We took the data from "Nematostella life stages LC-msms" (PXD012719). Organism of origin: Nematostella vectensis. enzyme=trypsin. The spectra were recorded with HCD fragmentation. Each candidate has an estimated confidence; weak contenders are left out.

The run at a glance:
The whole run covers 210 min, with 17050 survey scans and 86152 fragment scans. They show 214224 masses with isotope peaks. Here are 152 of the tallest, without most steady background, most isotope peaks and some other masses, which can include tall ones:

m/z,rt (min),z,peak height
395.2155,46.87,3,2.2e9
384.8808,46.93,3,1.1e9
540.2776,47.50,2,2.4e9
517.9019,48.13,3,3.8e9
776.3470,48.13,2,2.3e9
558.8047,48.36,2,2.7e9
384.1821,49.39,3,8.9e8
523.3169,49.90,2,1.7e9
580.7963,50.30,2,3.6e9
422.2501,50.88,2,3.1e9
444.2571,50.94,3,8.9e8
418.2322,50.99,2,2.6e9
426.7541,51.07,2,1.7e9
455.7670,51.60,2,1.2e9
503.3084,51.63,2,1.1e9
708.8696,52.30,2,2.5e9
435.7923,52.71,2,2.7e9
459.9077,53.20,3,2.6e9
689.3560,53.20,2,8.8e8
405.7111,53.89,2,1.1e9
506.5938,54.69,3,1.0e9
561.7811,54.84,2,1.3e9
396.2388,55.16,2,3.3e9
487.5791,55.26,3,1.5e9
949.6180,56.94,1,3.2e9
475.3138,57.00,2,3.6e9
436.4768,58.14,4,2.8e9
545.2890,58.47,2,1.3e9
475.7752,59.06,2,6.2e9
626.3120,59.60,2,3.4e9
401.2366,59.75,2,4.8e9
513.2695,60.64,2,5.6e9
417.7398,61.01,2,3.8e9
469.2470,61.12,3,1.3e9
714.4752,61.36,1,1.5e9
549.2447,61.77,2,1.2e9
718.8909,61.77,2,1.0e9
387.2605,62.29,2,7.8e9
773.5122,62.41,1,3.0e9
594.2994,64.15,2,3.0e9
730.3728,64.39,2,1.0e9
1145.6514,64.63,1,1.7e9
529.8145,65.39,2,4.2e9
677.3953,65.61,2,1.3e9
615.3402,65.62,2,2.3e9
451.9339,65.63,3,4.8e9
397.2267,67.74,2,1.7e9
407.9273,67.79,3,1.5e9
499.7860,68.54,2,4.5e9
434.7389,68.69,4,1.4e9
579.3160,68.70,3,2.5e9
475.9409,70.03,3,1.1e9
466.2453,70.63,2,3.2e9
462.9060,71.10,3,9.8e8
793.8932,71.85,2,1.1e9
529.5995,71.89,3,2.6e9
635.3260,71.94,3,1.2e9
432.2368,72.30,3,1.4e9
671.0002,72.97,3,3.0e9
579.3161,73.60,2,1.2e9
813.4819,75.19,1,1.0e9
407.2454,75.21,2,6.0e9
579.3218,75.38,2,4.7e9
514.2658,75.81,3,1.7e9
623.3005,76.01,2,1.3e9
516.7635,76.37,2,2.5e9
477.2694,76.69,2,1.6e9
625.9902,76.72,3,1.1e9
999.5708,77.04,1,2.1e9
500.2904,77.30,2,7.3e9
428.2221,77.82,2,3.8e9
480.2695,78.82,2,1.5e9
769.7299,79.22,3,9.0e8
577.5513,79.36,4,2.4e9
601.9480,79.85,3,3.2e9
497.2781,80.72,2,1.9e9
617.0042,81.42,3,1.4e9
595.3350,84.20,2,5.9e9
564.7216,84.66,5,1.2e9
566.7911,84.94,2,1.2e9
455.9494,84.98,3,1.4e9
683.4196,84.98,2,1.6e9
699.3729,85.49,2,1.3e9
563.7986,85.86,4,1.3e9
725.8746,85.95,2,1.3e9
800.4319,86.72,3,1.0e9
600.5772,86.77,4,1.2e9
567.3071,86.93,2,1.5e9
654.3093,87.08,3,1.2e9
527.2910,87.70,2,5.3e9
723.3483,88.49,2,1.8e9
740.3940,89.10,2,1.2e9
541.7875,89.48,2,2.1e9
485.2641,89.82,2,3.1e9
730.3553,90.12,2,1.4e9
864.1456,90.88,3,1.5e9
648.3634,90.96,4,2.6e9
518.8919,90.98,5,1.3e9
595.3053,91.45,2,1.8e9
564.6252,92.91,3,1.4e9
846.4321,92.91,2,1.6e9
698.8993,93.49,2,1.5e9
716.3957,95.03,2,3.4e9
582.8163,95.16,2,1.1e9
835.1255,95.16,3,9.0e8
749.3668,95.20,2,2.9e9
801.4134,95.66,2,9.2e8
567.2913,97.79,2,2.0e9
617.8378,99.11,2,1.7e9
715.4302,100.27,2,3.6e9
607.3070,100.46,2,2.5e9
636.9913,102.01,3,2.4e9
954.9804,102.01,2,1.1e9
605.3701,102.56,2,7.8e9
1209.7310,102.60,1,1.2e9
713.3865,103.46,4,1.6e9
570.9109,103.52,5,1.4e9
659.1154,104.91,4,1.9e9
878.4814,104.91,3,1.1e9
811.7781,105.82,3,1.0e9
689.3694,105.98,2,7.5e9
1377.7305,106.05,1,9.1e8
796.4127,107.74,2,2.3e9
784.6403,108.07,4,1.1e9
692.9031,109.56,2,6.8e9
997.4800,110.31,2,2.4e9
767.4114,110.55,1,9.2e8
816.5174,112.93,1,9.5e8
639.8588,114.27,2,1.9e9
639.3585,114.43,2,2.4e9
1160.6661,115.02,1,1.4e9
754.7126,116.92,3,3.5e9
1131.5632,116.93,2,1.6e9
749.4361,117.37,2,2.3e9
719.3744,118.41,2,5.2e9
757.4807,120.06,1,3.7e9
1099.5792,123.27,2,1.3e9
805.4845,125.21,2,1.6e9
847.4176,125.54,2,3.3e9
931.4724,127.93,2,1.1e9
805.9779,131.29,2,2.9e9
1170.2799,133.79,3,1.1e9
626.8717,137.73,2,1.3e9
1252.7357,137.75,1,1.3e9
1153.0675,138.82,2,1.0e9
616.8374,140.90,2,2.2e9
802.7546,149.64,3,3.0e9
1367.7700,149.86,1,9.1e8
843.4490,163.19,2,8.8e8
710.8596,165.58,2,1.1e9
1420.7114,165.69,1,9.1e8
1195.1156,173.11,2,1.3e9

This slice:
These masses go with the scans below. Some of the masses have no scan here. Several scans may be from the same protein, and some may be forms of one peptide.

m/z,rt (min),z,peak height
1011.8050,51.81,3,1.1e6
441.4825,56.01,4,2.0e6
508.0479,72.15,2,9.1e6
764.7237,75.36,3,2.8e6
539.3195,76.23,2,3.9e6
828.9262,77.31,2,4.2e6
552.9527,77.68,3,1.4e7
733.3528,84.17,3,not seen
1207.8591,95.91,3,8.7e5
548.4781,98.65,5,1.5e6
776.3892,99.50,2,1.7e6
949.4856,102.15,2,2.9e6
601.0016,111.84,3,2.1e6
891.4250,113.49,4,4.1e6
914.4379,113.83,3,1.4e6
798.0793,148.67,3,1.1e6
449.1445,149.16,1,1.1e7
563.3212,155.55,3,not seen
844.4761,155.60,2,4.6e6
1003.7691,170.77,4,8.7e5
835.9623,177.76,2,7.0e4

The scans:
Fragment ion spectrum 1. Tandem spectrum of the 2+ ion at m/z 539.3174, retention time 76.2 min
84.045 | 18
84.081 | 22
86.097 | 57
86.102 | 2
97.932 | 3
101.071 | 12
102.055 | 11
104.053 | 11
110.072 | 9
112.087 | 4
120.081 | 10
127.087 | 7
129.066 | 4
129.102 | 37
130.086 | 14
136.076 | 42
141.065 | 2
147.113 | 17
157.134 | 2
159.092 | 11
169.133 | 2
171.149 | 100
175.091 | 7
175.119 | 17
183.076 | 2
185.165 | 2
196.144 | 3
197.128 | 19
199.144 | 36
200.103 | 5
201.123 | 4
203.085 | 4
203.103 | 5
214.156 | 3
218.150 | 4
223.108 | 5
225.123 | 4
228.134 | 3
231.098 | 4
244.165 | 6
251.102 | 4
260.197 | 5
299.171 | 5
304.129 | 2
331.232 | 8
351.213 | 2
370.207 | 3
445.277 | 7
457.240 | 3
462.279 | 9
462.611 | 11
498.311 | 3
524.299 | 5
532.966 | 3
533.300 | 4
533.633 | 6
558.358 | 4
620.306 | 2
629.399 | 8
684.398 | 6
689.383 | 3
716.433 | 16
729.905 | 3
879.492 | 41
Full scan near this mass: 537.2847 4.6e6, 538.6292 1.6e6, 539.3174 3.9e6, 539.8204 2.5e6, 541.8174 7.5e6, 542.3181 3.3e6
Call: VVYSALNALK (99%)
Ion assignments: 171.149 (a2); 86.097 (L/I immonium); 136.076 (Y immonium); 879.492 (y8); 129.102 (y1-H2O); 199.144 (b2); 84.081 (K-NH3 immonium); 147.113 (y1); 716.433 (y7); 130.086 (y1-NH3); 629.399 (y6); 331.232 (y3); 445.277 (y4); 223.108 (internal YS-CO); 260.197 (y2); 299.171 (internal ALN); 558.358 (y5); 251.102 (internal YS); 228.134 (internal LN); 370.207 (internal ALNA)

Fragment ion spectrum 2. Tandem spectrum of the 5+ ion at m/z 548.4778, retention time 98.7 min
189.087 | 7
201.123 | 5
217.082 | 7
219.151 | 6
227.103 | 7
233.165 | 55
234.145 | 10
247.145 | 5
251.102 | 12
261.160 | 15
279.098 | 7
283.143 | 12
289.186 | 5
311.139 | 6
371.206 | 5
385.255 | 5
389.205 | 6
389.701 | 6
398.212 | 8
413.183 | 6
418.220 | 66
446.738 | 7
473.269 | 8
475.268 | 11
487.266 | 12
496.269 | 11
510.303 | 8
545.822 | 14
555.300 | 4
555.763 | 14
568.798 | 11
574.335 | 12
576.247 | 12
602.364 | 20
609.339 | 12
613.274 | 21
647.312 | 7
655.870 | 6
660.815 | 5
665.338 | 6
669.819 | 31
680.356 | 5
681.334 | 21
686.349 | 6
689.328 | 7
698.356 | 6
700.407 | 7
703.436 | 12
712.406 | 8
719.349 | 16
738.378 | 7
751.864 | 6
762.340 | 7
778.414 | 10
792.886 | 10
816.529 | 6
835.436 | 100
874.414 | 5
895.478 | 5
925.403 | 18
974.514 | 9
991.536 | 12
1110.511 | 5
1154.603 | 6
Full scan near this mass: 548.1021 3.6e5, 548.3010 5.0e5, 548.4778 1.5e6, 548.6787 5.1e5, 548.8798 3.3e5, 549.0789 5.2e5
Call: QYLHVGPPVYFVLDGKYDFEHSK (99%)
Ion assignments: 669.819 (y11++); 613.274 (y10++); 681.334 (b6-NH3); 925.403 (y7); 719.349 (y12++); 555.763 (y9++); 487.266 (b9-H2O++); 991.536 (b9); 568.798 (b10-H2O++); 496.269 (b9++); 792.886 (y13++); 234.145 (y2); 974.514 (b9-NH3); 398.212 (b7++); 762.340 (y6); 647.312 (y5); 446.738 (b8++); 389.205 (b7-H2O++); 698.356 (b6); 389.701 (b7-NH3++); 1154.603 (b10); 371.206 (y3); 660.815 (y11-H2O++); 1110.511 (y9); 874.414 (y14++); 680.356 (b6-H2O)

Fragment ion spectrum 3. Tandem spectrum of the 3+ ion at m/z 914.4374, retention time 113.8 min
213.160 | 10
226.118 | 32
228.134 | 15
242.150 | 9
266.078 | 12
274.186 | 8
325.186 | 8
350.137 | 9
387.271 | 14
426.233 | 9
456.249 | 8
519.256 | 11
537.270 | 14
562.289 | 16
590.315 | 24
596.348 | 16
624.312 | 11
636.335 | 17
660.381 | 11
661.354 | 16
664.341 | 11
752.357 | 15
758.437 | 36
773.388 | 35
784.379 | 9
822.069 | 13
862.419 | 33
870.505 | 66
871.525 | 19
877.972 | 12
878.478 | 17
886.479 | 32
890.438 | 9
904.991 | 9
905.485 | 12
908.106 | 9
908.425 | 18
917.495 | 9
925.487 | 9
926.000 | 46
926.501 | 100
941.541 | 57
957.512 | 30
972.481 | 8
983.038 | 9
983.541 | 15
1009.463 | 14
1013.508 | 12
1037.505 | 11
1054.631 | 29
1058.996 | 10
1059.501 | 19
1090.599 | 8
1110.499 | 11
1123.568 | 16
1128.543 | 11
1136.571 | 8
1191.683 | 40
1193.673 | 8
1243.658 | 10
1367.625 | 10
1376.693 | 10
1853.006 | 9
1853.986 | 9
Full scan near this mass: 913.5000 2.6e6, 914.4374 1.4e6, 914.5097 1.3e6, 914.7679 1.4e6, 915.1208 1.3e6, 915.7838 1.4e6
Call: EFPIHVSFDIDAMDPDHLAPSTGTK at M+1 (90%)
Ion assignments: 590.315 (y6); 1059.501 (y20++ M+1); 908.425 (parent-NH3+++); 562.289 (y11++); 1123.568 (y11); 661.354 (y7); 1009.463 (y19++); 822.069 (y23+++); 624.312 (b5); 1058.996 (y20++); 908.106 (parent-H2O+++); 456.249 (y9++)

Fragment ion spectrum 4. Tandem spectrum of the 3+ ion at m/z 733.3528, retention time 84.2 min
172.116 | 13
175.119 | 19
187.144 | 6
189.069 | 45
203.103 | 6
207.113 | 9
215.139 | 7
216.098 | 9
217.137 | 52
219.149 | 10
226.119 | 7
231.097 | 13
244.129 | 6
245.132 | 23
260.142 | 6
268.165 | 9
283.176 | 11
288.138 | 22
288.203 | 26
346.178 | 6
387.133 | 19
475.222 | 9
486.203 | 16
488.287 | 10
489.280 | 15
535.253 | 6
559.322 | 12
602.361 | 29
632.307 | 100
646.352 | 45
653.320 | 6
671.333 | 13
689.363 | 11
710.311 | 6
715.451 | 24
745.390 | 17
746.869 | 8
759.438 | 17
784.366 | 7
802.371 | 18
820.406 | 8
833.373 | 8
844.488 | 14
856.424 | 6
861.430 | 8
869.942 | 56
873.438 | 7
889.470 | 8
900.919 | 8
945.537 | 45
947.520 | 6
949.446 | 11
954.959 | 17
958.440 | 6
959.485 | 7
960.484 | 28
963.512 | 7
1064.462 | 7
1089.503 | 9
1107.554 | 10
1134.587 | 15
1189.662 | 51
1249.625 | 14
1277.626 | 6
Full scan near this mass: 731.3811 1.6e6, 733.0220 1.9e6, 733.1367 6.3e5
Call: no reliable match

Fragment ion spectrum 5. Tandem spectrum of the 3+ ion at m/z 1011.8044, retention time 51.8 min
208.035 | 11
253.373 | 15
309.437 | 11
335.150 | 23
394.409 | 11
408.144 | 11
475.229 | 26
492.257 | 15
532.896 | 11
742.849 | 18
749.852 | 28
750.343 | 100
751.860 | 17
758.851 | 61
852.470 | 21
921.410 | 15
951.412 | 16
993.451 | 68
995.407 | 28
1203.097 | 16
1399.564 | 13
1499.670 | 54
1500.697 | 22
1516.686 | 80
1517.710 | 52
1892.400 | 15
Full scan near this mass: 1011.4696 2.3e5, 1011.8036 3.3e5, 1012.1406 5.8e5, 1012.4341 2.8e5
Call: not identified

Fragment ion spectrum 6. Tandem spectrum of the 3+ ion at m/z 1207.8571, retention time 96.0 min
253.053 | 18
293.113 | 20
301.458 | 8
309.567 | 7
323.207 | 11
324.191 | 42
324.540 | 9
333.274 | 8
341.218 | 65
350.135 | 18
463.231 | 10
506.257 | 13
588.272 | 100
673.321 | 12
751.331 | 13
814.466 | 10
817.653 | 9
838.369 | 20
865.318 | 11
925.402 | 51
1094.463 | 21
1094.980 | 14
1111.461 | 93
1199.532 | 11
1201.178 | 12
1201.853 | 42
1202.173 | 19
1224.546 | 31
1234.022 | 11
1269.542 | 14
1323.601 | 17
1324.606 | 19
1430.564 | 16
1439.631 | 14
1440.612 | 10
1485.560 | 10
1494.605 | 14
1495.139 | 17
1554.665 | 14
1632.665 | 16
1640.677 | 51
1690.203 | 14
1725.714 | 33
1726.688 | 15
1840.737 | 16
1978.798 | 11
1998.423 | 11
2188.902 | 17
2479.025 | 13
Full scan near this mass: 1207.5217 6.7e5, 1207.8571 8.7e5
Call: QLVYEGAYC[+57.0215]AN[+0.9840]YPLHDGDDDVIGESSYPSNDR at M+1 (85%)
Ion assignments: 588.272 (y5); 1111.461 (y10); 341.218 (b3); 925.402 (y8); 1640.677 (y29++); 324.191 (b3-NH3); 1201.853 (parent-NH3+++); 1725.714 (y16); 1224.546 (y11); 1094.463 (y20++); 293.113 (internal YE); 838.369 (y7); 1324.606 (y12 M+1); 350.135 (internal YEG); 1323.601 (y12); 1840.737 (y17); 1430.564 (y25++); 1690.203 (y30++); 1494.605 (y27++); 751.331 (y6); 673.321 (b6-NH3); 323.207 (b3-H2O); 463.231 (internal PLHD)

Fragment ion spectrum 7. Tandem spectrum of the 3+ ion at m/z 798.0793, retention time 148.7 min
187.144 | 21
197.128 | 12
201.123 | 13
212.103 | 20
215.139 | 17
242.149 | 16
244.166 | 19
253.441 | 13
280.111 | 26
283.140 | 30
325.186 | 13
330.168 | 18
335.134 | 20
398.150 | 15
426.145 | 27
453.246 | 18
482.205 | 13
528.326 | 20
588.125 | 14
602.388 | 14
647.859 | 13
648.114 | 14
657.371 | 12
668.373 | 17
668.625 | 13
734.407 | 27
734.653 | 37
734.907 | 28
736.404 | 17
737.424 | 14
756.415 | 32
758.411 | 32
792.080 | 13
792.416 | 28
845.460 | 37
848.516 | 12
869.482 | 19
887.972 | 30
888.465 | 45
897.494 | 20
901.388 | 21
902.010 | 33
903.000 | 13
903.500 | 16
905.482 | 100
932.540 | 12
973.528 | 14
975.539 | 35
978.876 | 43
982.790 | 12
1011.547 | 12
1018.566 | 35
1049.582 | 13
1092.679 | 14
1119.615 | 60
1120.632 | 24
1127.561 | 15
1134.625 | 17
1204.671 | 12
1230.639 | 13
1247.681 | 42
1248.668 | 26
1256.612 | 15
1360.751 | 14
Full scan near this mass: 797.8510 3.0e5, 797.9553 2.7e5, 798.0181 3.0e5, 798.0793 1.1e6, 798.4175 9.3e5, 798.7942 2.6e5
Call: QGPC[+57.0215]FLTDLIQTIFTEQRPK (75%)
Ion assignments: 905.482 (y7); 1119.615 (y9); 888.465 (y7-NH3); 1247.681 (y10); 845.460 (y14++); 975.539 (y16++); 1018.566 (y8); 902.010 (y15++); 758.411 (y6); 283.140 (b3); 792.416 (parent-H2O+++ M+1); 426.145 (b4-NH3); 187.144 (internal LT-CO); 901.388 (b8-H2O); 528.326 (y4); 244.166 (y2); 453.246 (y7++); 330.168 (internal LTD); 215.139 (internal LT); 242.149 (internal IQ); 1127.561 (b10-H2O); 737.424 (y12++); 1360.751 (y11); 1230.639 (y10-NH3); 792.080 (parent-H2O+++); 657.371 (y5); 197.128 (internal LT-H2O)

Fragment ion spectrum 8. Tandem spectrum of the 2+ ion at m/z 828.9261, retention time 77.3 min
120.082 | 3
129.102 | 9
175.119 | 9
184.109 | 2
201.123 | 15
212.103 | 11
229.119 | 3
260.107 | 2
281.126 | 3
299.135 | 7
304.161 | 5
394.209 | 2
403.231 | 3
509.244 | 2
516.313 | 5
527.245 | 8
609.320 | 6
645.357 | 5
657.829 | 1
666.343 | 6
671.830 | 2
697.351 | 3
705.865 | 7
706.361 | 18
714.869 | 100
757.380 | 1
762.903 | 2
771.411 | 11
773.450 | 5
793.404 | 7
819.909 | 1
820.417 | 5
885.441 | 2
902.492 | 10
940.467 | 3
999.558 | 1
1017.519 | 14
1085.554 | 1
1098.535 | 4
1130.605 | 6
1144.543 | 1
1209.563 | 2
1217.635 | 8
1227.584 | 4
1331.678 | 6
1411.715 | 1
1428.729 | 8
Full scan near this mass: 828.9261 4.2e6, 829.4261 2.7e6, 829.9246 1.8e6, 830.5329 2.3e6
Call: DLPNSLDEKELVER (99%)
Ion assignments: 714.869 (y12++); 706.361 (y12-NH3++); 201.123 (a2); 1017.519 (y8); 771.411 (y13++); 212.103 (internal PN); 902.492 (y7); 175.119 (y1); 1217.635 (y10); 1428.729 (y12); 527.245 (b5); 299.135 (internal PNS); 705.865 (y12-H2O++); 609.320 (y10++); 666.343 (y11++); 1331.678 (y11); 1130.605 (y9); 773.450 (y6); 820.417 (parent-NH3++); 516.313 (y4); 645.357 (y5); 304.161 (y2); 403.231 (y3); 281.126 (internal PNS-H2O); 229.119 (b2); 184.109 (internal PN-CO); 762.903 (y13-NH3++); 1411.715 (y12-NH3); 657.829 (y11-NH3++)

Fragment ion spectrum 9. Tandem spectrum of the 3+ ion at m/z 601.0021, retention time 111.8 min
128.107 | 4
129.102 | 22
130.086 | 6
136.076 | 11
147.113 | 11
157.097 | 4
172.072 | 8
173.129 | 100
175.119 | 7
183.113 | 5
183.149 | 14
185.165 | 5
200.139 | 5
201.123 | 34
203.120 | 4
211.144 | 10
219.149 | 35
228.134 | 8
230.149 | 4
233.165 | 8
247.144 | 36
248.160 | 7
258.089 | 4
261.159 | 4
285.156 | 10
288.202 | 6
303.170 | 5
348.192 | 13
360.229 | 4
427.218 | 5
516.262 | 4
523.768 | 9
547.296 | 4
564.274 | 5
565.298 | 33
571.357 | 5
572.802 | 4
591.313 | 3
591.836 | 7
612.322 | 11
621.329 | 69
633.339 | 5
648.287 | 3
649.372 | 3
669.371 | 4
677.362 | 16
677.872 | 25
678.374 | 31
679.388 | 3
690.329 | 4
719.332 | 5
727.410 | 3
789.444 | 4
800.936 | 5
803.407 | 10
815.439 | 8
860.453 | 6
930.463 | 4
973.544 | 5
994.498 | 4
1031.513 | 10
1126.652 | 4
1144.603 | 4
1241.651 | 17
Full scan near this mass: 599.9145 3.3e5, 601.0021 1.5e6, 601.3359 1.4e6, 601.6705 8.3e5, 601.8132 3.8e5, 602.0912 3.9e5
Call: SLFVLPLTDHLPGYTK (99%)
Ion assignments: 173.129 (a2); 621.329 (y11++); 247.144 (internal FV); 219.149 (internal FV-CO); 201.123 (b2); 565.298 (y5); 678.374 (y6); 677.872 (y12++); 129.102 (y1-H2O); 1241.651 (y11); 677.362 (internal PLTDHL); 183.149 (internal LP-CO); 348.192 (b3); 147.113 (y1); 612.322 (y11-H2O++); 136.076 (Y immonium); 1031.513 (y9); 211.144 (internal LP); 815.439 (y7); 233.165 (internal LF-CO); 248.160 (y2); 130.086 (y1-NH3); 183.113 (b2-H2O); 427.218 (internal PLTD); 564.274 (internal PLTDH); 800.936 (y14++); 1144.603 (y10); 261.159 (internal LF); 572.802 (y10++); 516.262 (y9++); 930.463 (y8); 230.149 (y2-H2O); 360.229 (internal LFV); 727.410 (y13++)

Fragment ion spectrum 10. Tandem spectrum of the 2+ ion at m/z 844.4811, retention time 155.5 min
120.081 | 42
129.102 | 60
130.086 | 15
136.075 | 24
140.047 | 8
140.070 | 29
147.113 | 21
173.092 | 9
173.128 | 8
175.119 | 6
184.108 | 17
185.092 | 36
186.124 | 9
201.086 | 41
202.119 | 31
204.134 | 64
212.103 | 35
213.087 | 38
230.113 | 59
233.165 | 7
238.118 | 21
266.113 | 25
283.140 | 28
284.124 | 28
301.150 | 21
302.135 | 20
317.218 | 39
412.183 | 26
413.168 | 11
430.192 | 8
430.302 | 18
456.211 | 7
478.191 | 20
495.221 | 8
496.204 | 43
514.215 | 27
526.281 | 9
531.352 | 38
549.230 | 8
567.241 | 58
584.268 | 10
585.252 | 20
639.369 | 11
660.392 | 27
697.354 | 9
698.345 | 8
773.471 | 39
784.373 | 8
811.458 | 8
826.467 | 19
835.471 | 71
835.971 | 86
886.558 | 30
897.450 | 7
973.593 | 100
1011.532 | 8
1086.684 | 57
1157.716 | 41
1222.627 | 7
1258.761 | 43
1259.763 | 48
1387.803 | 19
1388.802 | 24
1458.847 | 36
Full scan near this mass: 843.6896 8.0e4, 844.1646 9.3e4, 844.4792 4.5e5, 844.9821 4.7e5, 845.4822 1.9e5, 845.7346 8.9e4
Call: QTAETALSLLETLLGK (99%)
Ion assignments: 973.593 (y9); 835.971 (parent-NH3++); 835.471 (parent-H2O++); 204.134 (y2); 129.102 (y1-H2O); 230.113 (b2); 1086.684 (y10); 1259.763 (y12 M+1); 1258.761 (y12); 1157.716 (y11); 201.086 (internal AE); 317.218 (y3); 773.471 (y7); 213.087 (b2-NH3); 531.352 (y5); 1458.847 (y14); 212.103 (b2-H2O); 202.119 (a2); 886.558 (y8); 284.124 (b3-NH3); 283.140 (b3-H2O); 514.215 (b5-NH3); 660.392 (y6); 412.183 (b4-H2O); 1388.802 (y13 M+1); 301.150 (b3); 147.113 (y1); 585.252 (b6-NH3); 302.135 (internal TAE); 1387.803 (y13); 430.302 (y4); 130.086 (y1-NH3); 413.168 (b4-NH3); 584.268 (b6-H2O); 186.124 (y2-H2O); 173.092 (internal TA); 697.354 (b7-H2O); 430.192 (b4); 1011.532 (b10-NH3)

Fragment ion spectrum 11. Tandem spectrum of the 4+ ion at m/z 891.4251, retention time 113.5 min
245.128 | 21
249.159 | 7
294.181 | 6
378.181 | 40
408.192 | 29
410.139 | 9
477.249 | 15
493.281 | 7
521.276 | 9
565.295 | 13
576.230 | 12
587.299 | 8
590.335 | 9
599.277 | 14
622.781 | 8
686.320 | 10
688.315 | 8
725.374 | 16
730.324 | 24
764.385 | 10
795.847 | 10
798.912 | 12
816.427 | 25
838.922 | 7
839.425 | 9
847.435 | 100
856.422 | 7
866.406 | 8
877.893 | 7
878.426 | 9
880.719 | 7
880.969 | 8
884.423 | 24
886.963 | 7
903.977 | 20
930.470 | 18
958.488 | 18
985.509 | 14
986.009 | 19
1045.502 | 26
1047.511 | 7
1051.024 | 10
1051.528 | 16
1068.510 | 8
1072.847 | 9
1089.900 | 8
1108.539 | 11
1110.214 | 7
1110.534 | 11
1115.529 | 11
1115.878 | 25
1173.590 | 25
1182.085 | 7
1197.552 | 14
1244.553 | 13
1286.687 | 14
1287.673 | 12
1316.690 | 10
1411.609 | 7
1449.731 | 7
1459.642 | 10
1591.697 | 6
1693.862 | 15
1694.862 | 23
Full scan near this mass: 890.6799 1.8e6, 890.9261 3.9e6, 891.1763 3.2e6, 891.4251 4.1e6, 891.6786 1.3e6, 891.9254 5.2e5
Call: SQQGERPTPSEFDMYLPFYLKDNPELVC[+57.0215]AK at M+3 (99%)
Ion assignments: 847.435 (y14++); 378.181 (y3); 408.192 (internal MYL); 1045.502 (y9); 1173.590 (y10); 816.427 (y7); 884.423 (b8); 730.324 (b13++); 1694.862 (y14 M+1); 245.128 (internal PF); 903.977 (y15++); 986.009 (y16++ M+1); 930.470 (y8); 1051.528 (y17++ M+1); 725.374 (y12++); 1693.862 (y14); 477.249 (y4); 985.509 (y16++); 1286.687 (y11); 1197.552 (b11); 599.277 (b11++); 565.295 (y14+++); 576.230 (internal PSEFD); 798.912 (y13++); 1108.539 (y18++); 1115.529 (y28+++); 686.320 (b6); 1459.642 (b13); 1051.024 (y17++); 795.847 (b14++); 521.276 (internal YLPF); 839.425 (y14-NH3++ M+1); 590.335 (y5); 1072.847 (y27+++); 410.139 (internal DMY); 866.406 (b8-H2O); 587.299 (y10++); 1068.510 (b10); 1449.731 (y12); 856.422 (a8); 1182.085 (y19++); 838.922 (y14-NH3++)

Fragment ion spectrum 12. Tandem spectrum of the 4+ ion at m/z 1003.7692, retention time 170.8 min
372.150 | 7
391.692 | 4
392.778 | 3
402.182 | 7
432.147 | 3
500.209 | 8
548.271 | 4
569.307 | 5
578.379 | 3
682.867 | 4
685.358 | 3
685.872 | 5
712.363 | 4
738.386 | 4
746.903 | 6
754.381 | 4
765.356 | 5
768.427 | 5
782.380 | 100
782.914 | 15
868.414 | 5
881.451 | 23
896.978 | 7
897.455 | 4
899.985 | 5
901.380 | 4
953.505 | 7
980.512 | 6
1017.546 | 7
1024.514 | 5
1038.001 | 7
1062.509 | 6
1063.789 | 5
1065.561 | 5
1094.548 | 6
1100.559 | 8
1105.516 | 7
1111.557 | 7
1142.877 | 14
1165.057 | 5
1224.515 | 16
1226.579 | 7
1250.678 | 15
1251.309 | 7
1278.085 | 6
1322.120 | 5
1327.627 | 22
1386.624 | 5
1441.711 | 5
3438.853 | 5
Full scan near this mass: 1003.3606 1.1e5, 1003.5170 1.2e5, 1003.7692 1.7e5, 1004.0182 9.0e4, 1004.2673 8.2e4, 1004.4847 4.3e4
Call: FIPFGPIFHLDLLNQALDLQNYLTDMVVPHTENGK at M+2 (30%); or FIPFGPIFHLDLLNQALDLQN[+0.9840]YLTDMVVPHTENGK at M+1 (20%); or FIPFGPIFHLDLLNQALDLQ[+0.9840]NYLTDMVVPHTENGK at M+1 (5%)
Ion assignments, assuming the first: 782.380 (y7); 881.451 (y8); 1327.627 (y12); 1017.546 (b18-H2O++); 1111.557 (y10); 1226.579 (y11); 980.512 (y9); 765.356 (y7-NH3); 391.692 (y7++); 548.271 (y5)

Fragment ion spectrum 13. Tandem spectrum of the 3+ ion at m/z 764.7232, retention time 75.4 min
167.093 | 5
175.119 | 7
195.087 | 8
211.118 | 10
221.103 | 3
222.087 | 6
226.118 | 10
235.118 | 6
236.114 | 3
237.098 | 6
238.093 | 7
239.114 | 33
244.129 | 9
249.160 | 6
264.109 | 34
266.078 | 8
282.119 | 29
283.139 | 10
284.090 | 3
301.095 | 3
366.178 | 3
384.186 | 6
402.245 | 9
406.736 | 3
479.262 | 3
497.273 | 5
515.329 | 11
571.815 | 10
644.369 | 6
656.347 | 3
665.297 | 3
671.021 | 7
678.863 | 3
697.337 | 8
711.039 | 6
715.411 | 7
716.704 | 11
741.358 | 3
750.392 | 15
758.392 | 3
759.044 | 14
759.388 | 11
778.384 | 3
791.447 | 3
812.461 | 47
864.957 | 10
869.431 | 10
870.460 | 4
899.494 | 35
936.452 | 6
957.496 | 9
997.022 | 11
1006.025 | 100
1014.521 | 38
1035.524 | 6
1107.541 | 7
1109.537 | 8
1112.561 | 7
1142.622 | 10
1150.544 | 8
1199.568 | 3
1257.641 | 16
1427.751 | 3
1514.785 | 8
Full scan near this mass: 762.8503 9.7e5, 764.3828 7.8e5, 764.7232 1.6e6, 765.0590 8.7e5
Call: [+43.0058]-THPGQTISAVDKDSPAEIGGLR (85%)
Ion assignments: 1006.025 (y20++); 812.461 (y8); 1014.521 (y10); 899.494 (y9); 264.109 (b2-H2O); 282.119 (b2); 1257.641 (y12); 750.392 (a7); 759.044 (parent-NH3+++); 997.022 (y20-H2O++); 716.704 (y21+++); 515.329 (y5); 1142.622 (y11); 571.815 (y11++); 283.139 (internal PGQ); 864.957 (y17++); 402.245 (y4); 957.496 (y19++); 244.129 (internal DK); 1514.785 (y15); 1150.544 (b11); 697.337 (b13++); 715.411 (y7); 671.021 (y20+++); 175.119 (y1); 235.118 (internal HP); 644.369 (y6); 936.452 (b9); 1035.524 (b10); 384.186 (internal PGQT); 497.273 (internal PGQTI); 1427.751 (y14); 778.384 (b7); 665.297 (b6); 406.736 (y8++); 678.863 (y13++)

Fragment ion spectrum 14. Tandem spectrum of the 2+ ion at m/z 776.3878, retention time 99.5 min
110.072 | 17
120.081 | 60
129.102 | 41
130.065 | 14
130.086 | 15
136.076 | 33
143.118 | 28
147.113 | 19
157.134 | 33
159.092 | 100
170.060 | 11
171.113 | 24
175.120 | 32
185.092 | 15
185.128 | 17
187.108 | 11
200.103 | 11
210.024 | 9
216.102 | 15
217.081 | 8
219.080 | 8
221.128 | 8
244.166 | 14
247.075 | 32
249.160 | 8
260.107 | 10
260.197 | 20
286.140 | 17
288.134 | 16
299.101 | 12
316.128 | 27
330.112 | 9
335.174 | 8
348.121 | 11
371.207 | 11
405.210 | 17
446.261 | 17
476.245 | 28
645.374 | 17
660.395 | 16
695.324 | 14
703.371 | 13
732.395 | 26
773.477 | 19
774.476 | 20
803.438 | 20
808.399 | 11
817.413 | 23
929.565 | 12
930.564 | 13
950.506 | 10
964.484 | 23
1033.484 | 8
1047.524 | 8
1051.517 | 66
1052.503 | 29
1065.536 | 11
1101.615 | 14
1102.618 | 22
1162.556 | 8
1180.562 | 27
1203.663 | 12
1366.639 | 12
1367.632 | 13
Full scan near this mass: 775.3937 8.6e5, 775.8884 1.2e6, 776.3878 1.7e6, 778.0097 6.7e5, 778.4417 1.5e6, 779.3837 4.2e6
Call: AIWESFNNIATER at M+1 (99%)
Ion assignments: 159.092 (W immonium); 1051.517 (y9); 120.081 (F immonium); 157.134 (a2); 175.120 (y1); 476.245 (y4); 1180.562 (y10); 817.413 (y7); 964.484 (y8); 185.128 (b2); 405.210 (y3); 703.371 (y6); 1367.632 (y11 M+1); 1366.639 (y11); 371.207 (b3); 1162.556 (y10-H2O)

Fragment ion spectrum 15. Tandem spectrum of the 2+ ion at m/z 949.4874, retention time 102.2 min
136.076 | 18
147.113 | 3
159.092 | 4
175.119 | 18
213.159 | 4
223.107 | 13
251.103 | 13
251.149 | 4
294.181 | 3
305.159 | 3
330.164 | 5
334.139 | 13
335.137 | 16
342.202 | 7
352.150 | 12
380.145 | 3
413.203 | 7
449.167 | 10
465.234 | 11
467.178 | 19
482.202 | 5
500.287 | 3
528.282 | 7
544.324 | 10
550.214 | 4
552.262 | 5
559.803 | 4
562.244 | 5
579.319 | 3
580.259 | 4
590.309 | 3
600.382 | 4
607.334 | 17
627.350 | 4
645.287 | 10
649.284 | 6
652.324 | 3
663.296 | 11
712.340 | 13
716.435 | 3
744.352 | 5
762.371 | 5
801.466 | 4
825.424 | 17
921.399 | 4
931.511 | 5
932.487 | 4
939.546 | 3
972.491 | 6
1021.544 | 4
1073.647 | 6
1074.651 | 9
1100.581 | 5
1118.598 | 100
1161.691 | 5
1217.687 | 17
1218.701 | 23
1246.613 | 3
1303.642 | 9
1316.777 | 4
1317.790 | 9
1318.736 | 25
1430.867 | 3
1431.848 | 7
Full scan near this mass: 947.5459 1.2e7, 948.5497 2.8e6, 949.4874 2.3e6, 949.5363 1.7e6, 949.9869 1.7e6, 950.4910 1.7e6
Call: SYTDITVPGYSGIHIFK (99%)
Ion assignments: 1118.598 (y10); 467.178 (b4); 136.076 (Y immonium); 223.107 (a2); 251.103 (b2); 334.139 (b3-H2O); 352.150 (b3); 663.296 (b6-H2O); 449.167 (b4-H2O); 544.324 (y4); 1100.581 (y10-H2O); 762.371 (b7-H2O); 330.164 (internal TDI); 1021.544 (y9); 559.803 (y10++); 801.466 (y7); 251.149 (internal IH); 580.259 (b5); 380.145 (internal YTD); 147.113 (y1); 294.181 (y2)

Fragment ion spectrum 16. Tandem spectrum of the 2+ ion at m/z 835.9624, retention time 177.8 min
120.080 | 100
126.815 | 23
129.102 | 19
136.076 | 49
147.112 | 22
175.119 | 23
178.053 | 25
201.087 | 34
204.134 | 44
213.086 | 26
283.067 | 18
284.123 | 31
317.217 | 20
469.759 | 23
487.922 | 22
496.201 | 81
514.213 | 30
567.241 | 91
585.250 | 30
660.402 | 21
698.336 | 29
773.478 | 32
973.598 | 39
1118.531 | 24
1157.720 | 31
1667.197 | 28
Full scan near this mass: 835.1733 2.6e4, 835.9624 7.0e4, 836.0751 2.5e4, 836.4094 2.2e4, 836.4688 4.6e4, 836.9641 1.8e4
Relative to scan 10, the neutral mass is about 17.04 Da lighter. Recurring here: scan 10's y1, y2, y3, y7, y9 and y11.
Call: [-17.0265]-QTAETALSLLETLLGK (99%)
Ion assignments: 567.241 (b6-H2O); 496.201 (b5-H2O); 204.134 (y2); 973.598 (y9); 201.087 (internal AE); 773.478 (y7); 1157.720 (y11); 284.123 (b3); 514.213 (b5); 585.250 (b6); 698.336 (b7); 213.086 (b2); 147.112 (y1); 317.217 (y3); 129.102 (y1-H2O)

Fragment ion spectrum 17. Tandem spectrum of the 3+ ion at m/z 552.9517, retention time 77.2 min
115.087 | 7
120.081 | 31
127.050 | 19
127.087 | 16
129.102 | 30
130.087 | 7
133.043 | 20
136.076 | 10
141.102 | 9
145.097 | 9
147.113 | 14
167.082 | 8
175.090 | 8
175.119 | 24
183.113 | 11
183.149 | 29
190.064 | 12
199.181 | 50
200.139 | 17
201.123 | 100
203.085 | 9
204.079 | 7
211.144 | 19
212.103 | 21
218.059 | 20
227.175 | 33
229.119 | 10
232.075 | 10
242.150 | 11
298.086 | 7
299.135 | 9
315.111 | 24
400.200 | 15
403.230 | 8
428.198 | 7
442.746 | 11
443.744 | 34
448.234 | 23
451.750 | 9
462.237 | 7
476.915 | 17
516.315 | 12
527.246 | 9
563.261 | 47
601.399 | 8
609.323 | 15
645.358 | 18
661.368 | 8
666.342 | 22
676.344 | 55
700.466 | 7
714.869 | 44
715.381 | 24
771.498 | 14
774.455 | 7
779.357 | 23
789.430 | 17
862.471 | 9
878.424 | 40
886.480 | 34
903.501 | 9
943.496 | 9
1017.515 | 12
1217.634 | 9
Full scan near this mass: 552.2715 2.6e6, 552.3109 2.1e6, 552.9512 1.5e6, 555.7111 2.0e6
The same neutral mass as scan 8, at another charge and at about the same time. Recurring here: that scan's y3, y4, y5, y8, y10, y10++, y11++ and y12++.
Call: DLPNSLDEKELVER (99%)
Ion assignments: 201.123 (a2); 714.869 (y12++); 175.119 (y1); 666.342 (y11++); 645.358 (y5); 476.915 (y12+++); 609.323 (y10++); 1017.515 (y8); 516.315 (y4); 442.746 (y7-H2O++); 229.119 (b2); 1217.634 (y10); 527.246 (b5); 451.750 (y7++); 299.135 (internal PNS); 403.230 (y3)

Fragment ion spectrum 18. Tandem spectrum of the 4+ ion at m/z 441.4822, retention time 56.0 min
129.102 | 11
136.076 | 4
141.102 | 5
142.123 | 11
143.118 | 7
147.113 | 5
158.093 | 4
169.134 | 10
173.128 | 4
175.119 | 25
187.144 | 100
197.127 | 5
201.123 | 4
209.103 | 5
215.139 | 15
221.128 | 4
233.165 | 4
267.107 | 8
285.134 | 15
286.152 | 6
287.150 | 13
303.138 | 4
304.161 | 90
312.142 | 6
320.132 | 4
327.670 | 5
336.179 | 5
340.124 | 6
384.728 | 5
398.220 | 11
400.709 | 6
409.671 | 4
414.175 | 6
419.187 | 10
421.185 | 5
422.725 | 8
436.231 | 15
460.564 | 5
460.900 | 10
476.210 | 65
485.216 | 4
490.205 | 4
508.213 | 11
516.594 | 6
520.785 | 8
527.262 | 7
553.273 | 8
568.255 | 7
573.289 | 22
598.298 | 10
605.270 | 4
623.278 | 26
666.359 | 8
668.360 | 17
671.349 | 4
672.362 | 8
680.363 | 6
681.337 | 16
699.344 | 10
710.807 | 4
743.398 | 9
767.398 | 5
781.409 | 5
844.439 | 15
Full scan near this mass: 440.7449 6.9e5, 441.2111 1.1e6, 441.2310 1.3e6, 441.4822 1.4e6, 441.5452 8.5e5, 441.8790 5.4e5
Call: TLPAHSDPVTAVHFNR at M+1 (99%)
Ion assignments: 187.144 (a2); 304.161 (b6++); 175.119 (y1); 573.289 (y4); 681.337 (y12-H2O++); 285.134 (internal HF); 844.439 (y7); 215.139 (b2); 436.231 (y3); 287.150 (y4++); 508.213 (internal PAHSD); 460.900 (y12+++ M+1); 743.398 (y6); 520.785 (y9++); 422.725 (y7++); 672.362 (y5); 516.594 (y14+++); 340.124 (internal HSD); 460.564 (y12+++); 197.127 (b2-H2O); 209.103 (internal AH); 173.128 (internal VT-CO); 201.123 (internal VT); 605.270 (internal PAHSDP); 158.093 (y1-NH3)

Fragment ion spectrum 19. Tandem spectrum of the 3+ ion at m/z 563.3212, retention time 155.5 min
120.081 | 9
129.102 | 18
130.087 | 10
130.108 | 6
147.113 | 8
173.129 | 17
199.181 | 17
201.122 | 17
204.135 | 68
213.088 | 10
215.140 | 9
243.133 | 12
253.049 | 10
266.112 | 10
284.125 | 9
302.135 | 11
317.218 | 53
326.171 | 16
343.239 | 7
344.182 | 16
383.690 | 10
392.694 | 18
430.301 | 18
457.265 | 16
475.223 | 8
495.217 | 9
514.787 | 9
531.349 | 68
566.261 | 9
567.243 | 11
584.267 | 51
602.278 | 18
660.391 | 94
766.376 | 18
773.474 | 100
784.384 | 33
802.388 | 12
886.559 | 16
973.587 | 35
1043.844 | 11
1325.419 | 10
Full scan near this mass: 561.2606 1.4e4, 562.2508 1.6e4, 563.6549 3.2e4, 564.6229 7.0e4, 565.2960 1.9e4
The same neutral mass as scan 10, at another charge and at about the same time. Recurring here: scan 10's y2, y3, y4, y5, y6, y7, y8 and y9.
Call: QTAETALSLLETLLGK (99%)
Ion assignments: 773.474 (y7); 660.391 (y6); 531.349 (y5); 204.135 (y2); 317.218 (y3); 584.267 (b6-H2O); 973.587 (y9); 784.384 (b8-H2O); 430.301 (y4); 129.102 (y1-H2O); 602.278 (b6); 173.129 (internal LS-CO); 201.122 (internal LS); 457.265 (internal LLET); 326.171 (internal LET-H2O); 344.182 (internal LET); 886.559 (y8); 243.133 (internal LE); 802.388 (b8); 302.135 (internal TAE); 213.088 (b2-NH3); 130.087 (y1-NH3); 215.140 (internal TL); 284.125 (b3-NH3); 147.113 (y1)

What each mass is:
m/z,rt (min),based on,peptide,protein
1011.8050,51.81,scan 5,unknown,-
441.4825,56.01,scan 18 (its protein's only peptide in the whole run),TLPAHSDPVTAVHFNR at M+1,WDR5-like beta-propeller domain-containing protein (A7SSL6) (rests on one peptide)
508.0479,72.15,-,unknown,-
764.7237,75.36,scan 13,[+43.0058]-THPGQTISAVDKDSPAEIGGLR,PDZ domain-containing protein (A7S1S4)
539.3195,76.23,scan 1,VVYSALNALK,Anoctamin (A7STD6)
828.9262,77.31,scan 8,DLPNSLDEKELVER,ADP-ribosylation factor-like protein 8B (A7RT65)
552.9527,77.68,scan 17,DLPNSLDEKELVER,ADP-ribosylation factor-like protein 8B (A7RT65)
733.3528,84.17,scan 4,unknown,-
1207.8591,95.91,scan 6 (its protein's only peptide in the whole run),QLVYEGAYC[+57.0215]AN[+0.9840]YPLHDGDDDVIGESSYPSNDR at M+1,Anoctamin (A7RKU7) (rests on one peptide)
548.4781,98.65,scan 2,QYLHVGPPVYFVLDGKYDFEHSK,SSD domain-containing protein (A7S0G1)
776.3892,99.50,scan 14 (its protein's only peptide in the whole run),AIWESFNNIATER at M+1,Trafficking protein particle complex subunit 11 domain-containing protein (A7SY06) (rests on one peptide)
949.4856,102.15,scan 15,SYTDITVPGYSGIHIFK,Anoctamin (A7STD6)
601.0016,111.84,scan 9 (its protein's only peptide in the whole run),SLFVLPLTDHLPGYTK,Trafficking protein particle complex subunit 11 domain-containing protein (A7SY06) (rests on one peptide)
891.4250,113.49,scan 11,SQQGERPTPSEFDMYLPFYLKDNPELVC[+57.0215]AK at M+3,SSD domain-containing protein (A7S0G1)
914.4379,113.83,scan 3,EFPIHVSFDIDAMDPDHLAPSTGTK at M+1,Arginase (A7RZV8)
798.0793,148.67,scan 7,QGPC[+57.0215]FLTDLIQTIFTEQRPK (uncertain),-
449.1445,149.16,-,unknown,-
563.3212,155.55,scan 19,QTAETALSLLETLLGK,Arginase (A7RZV8)
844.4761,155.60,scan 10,QTAETALSLLETLLGK,Arginase (A7RZV8)
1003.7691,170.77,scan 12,FIPFGPIFHLDLLNQALDLQNYLTDMVVPHTENGK at M+2 (only a guess),"SSD domain-containing protein (A7S0G1), if the peptide is right"
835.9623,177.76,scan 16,[-17.0265]-QTAETALSLLETLLGK,Arginase (A7RZV8)

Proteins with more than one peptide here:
- Scans 1 and 15: 2 peptides of Anoctamin (NEMVEDRAFT_v1g10892, A7STD6). These scans cover residues 56-82 of its 567 residues.
- Scans 2 and 11: 2 peptides of SSD domain-containing protein (NEMVEDRAFT_v1g99833, A7S0G1). These scans cover residues 871-893 and 987-1016 of its 1277 residues. Scan 12 may belong here too.
- Scans 3, 10, 16 and 19: 2 peptides of Arginase (NEMVEDRAFT_v1g241846, A7RZV8). These scans cover residues 242-266 and 309-324 of its 345 residues.
- Scans 9 and 14: 2 peptides of Trafficking protein particle complex subunit 11 domain-containing protein (NEMVEDRAFT_v1g219293, A7SY06). These scans cover residues 34-46 and 169-184 of its 599 residues.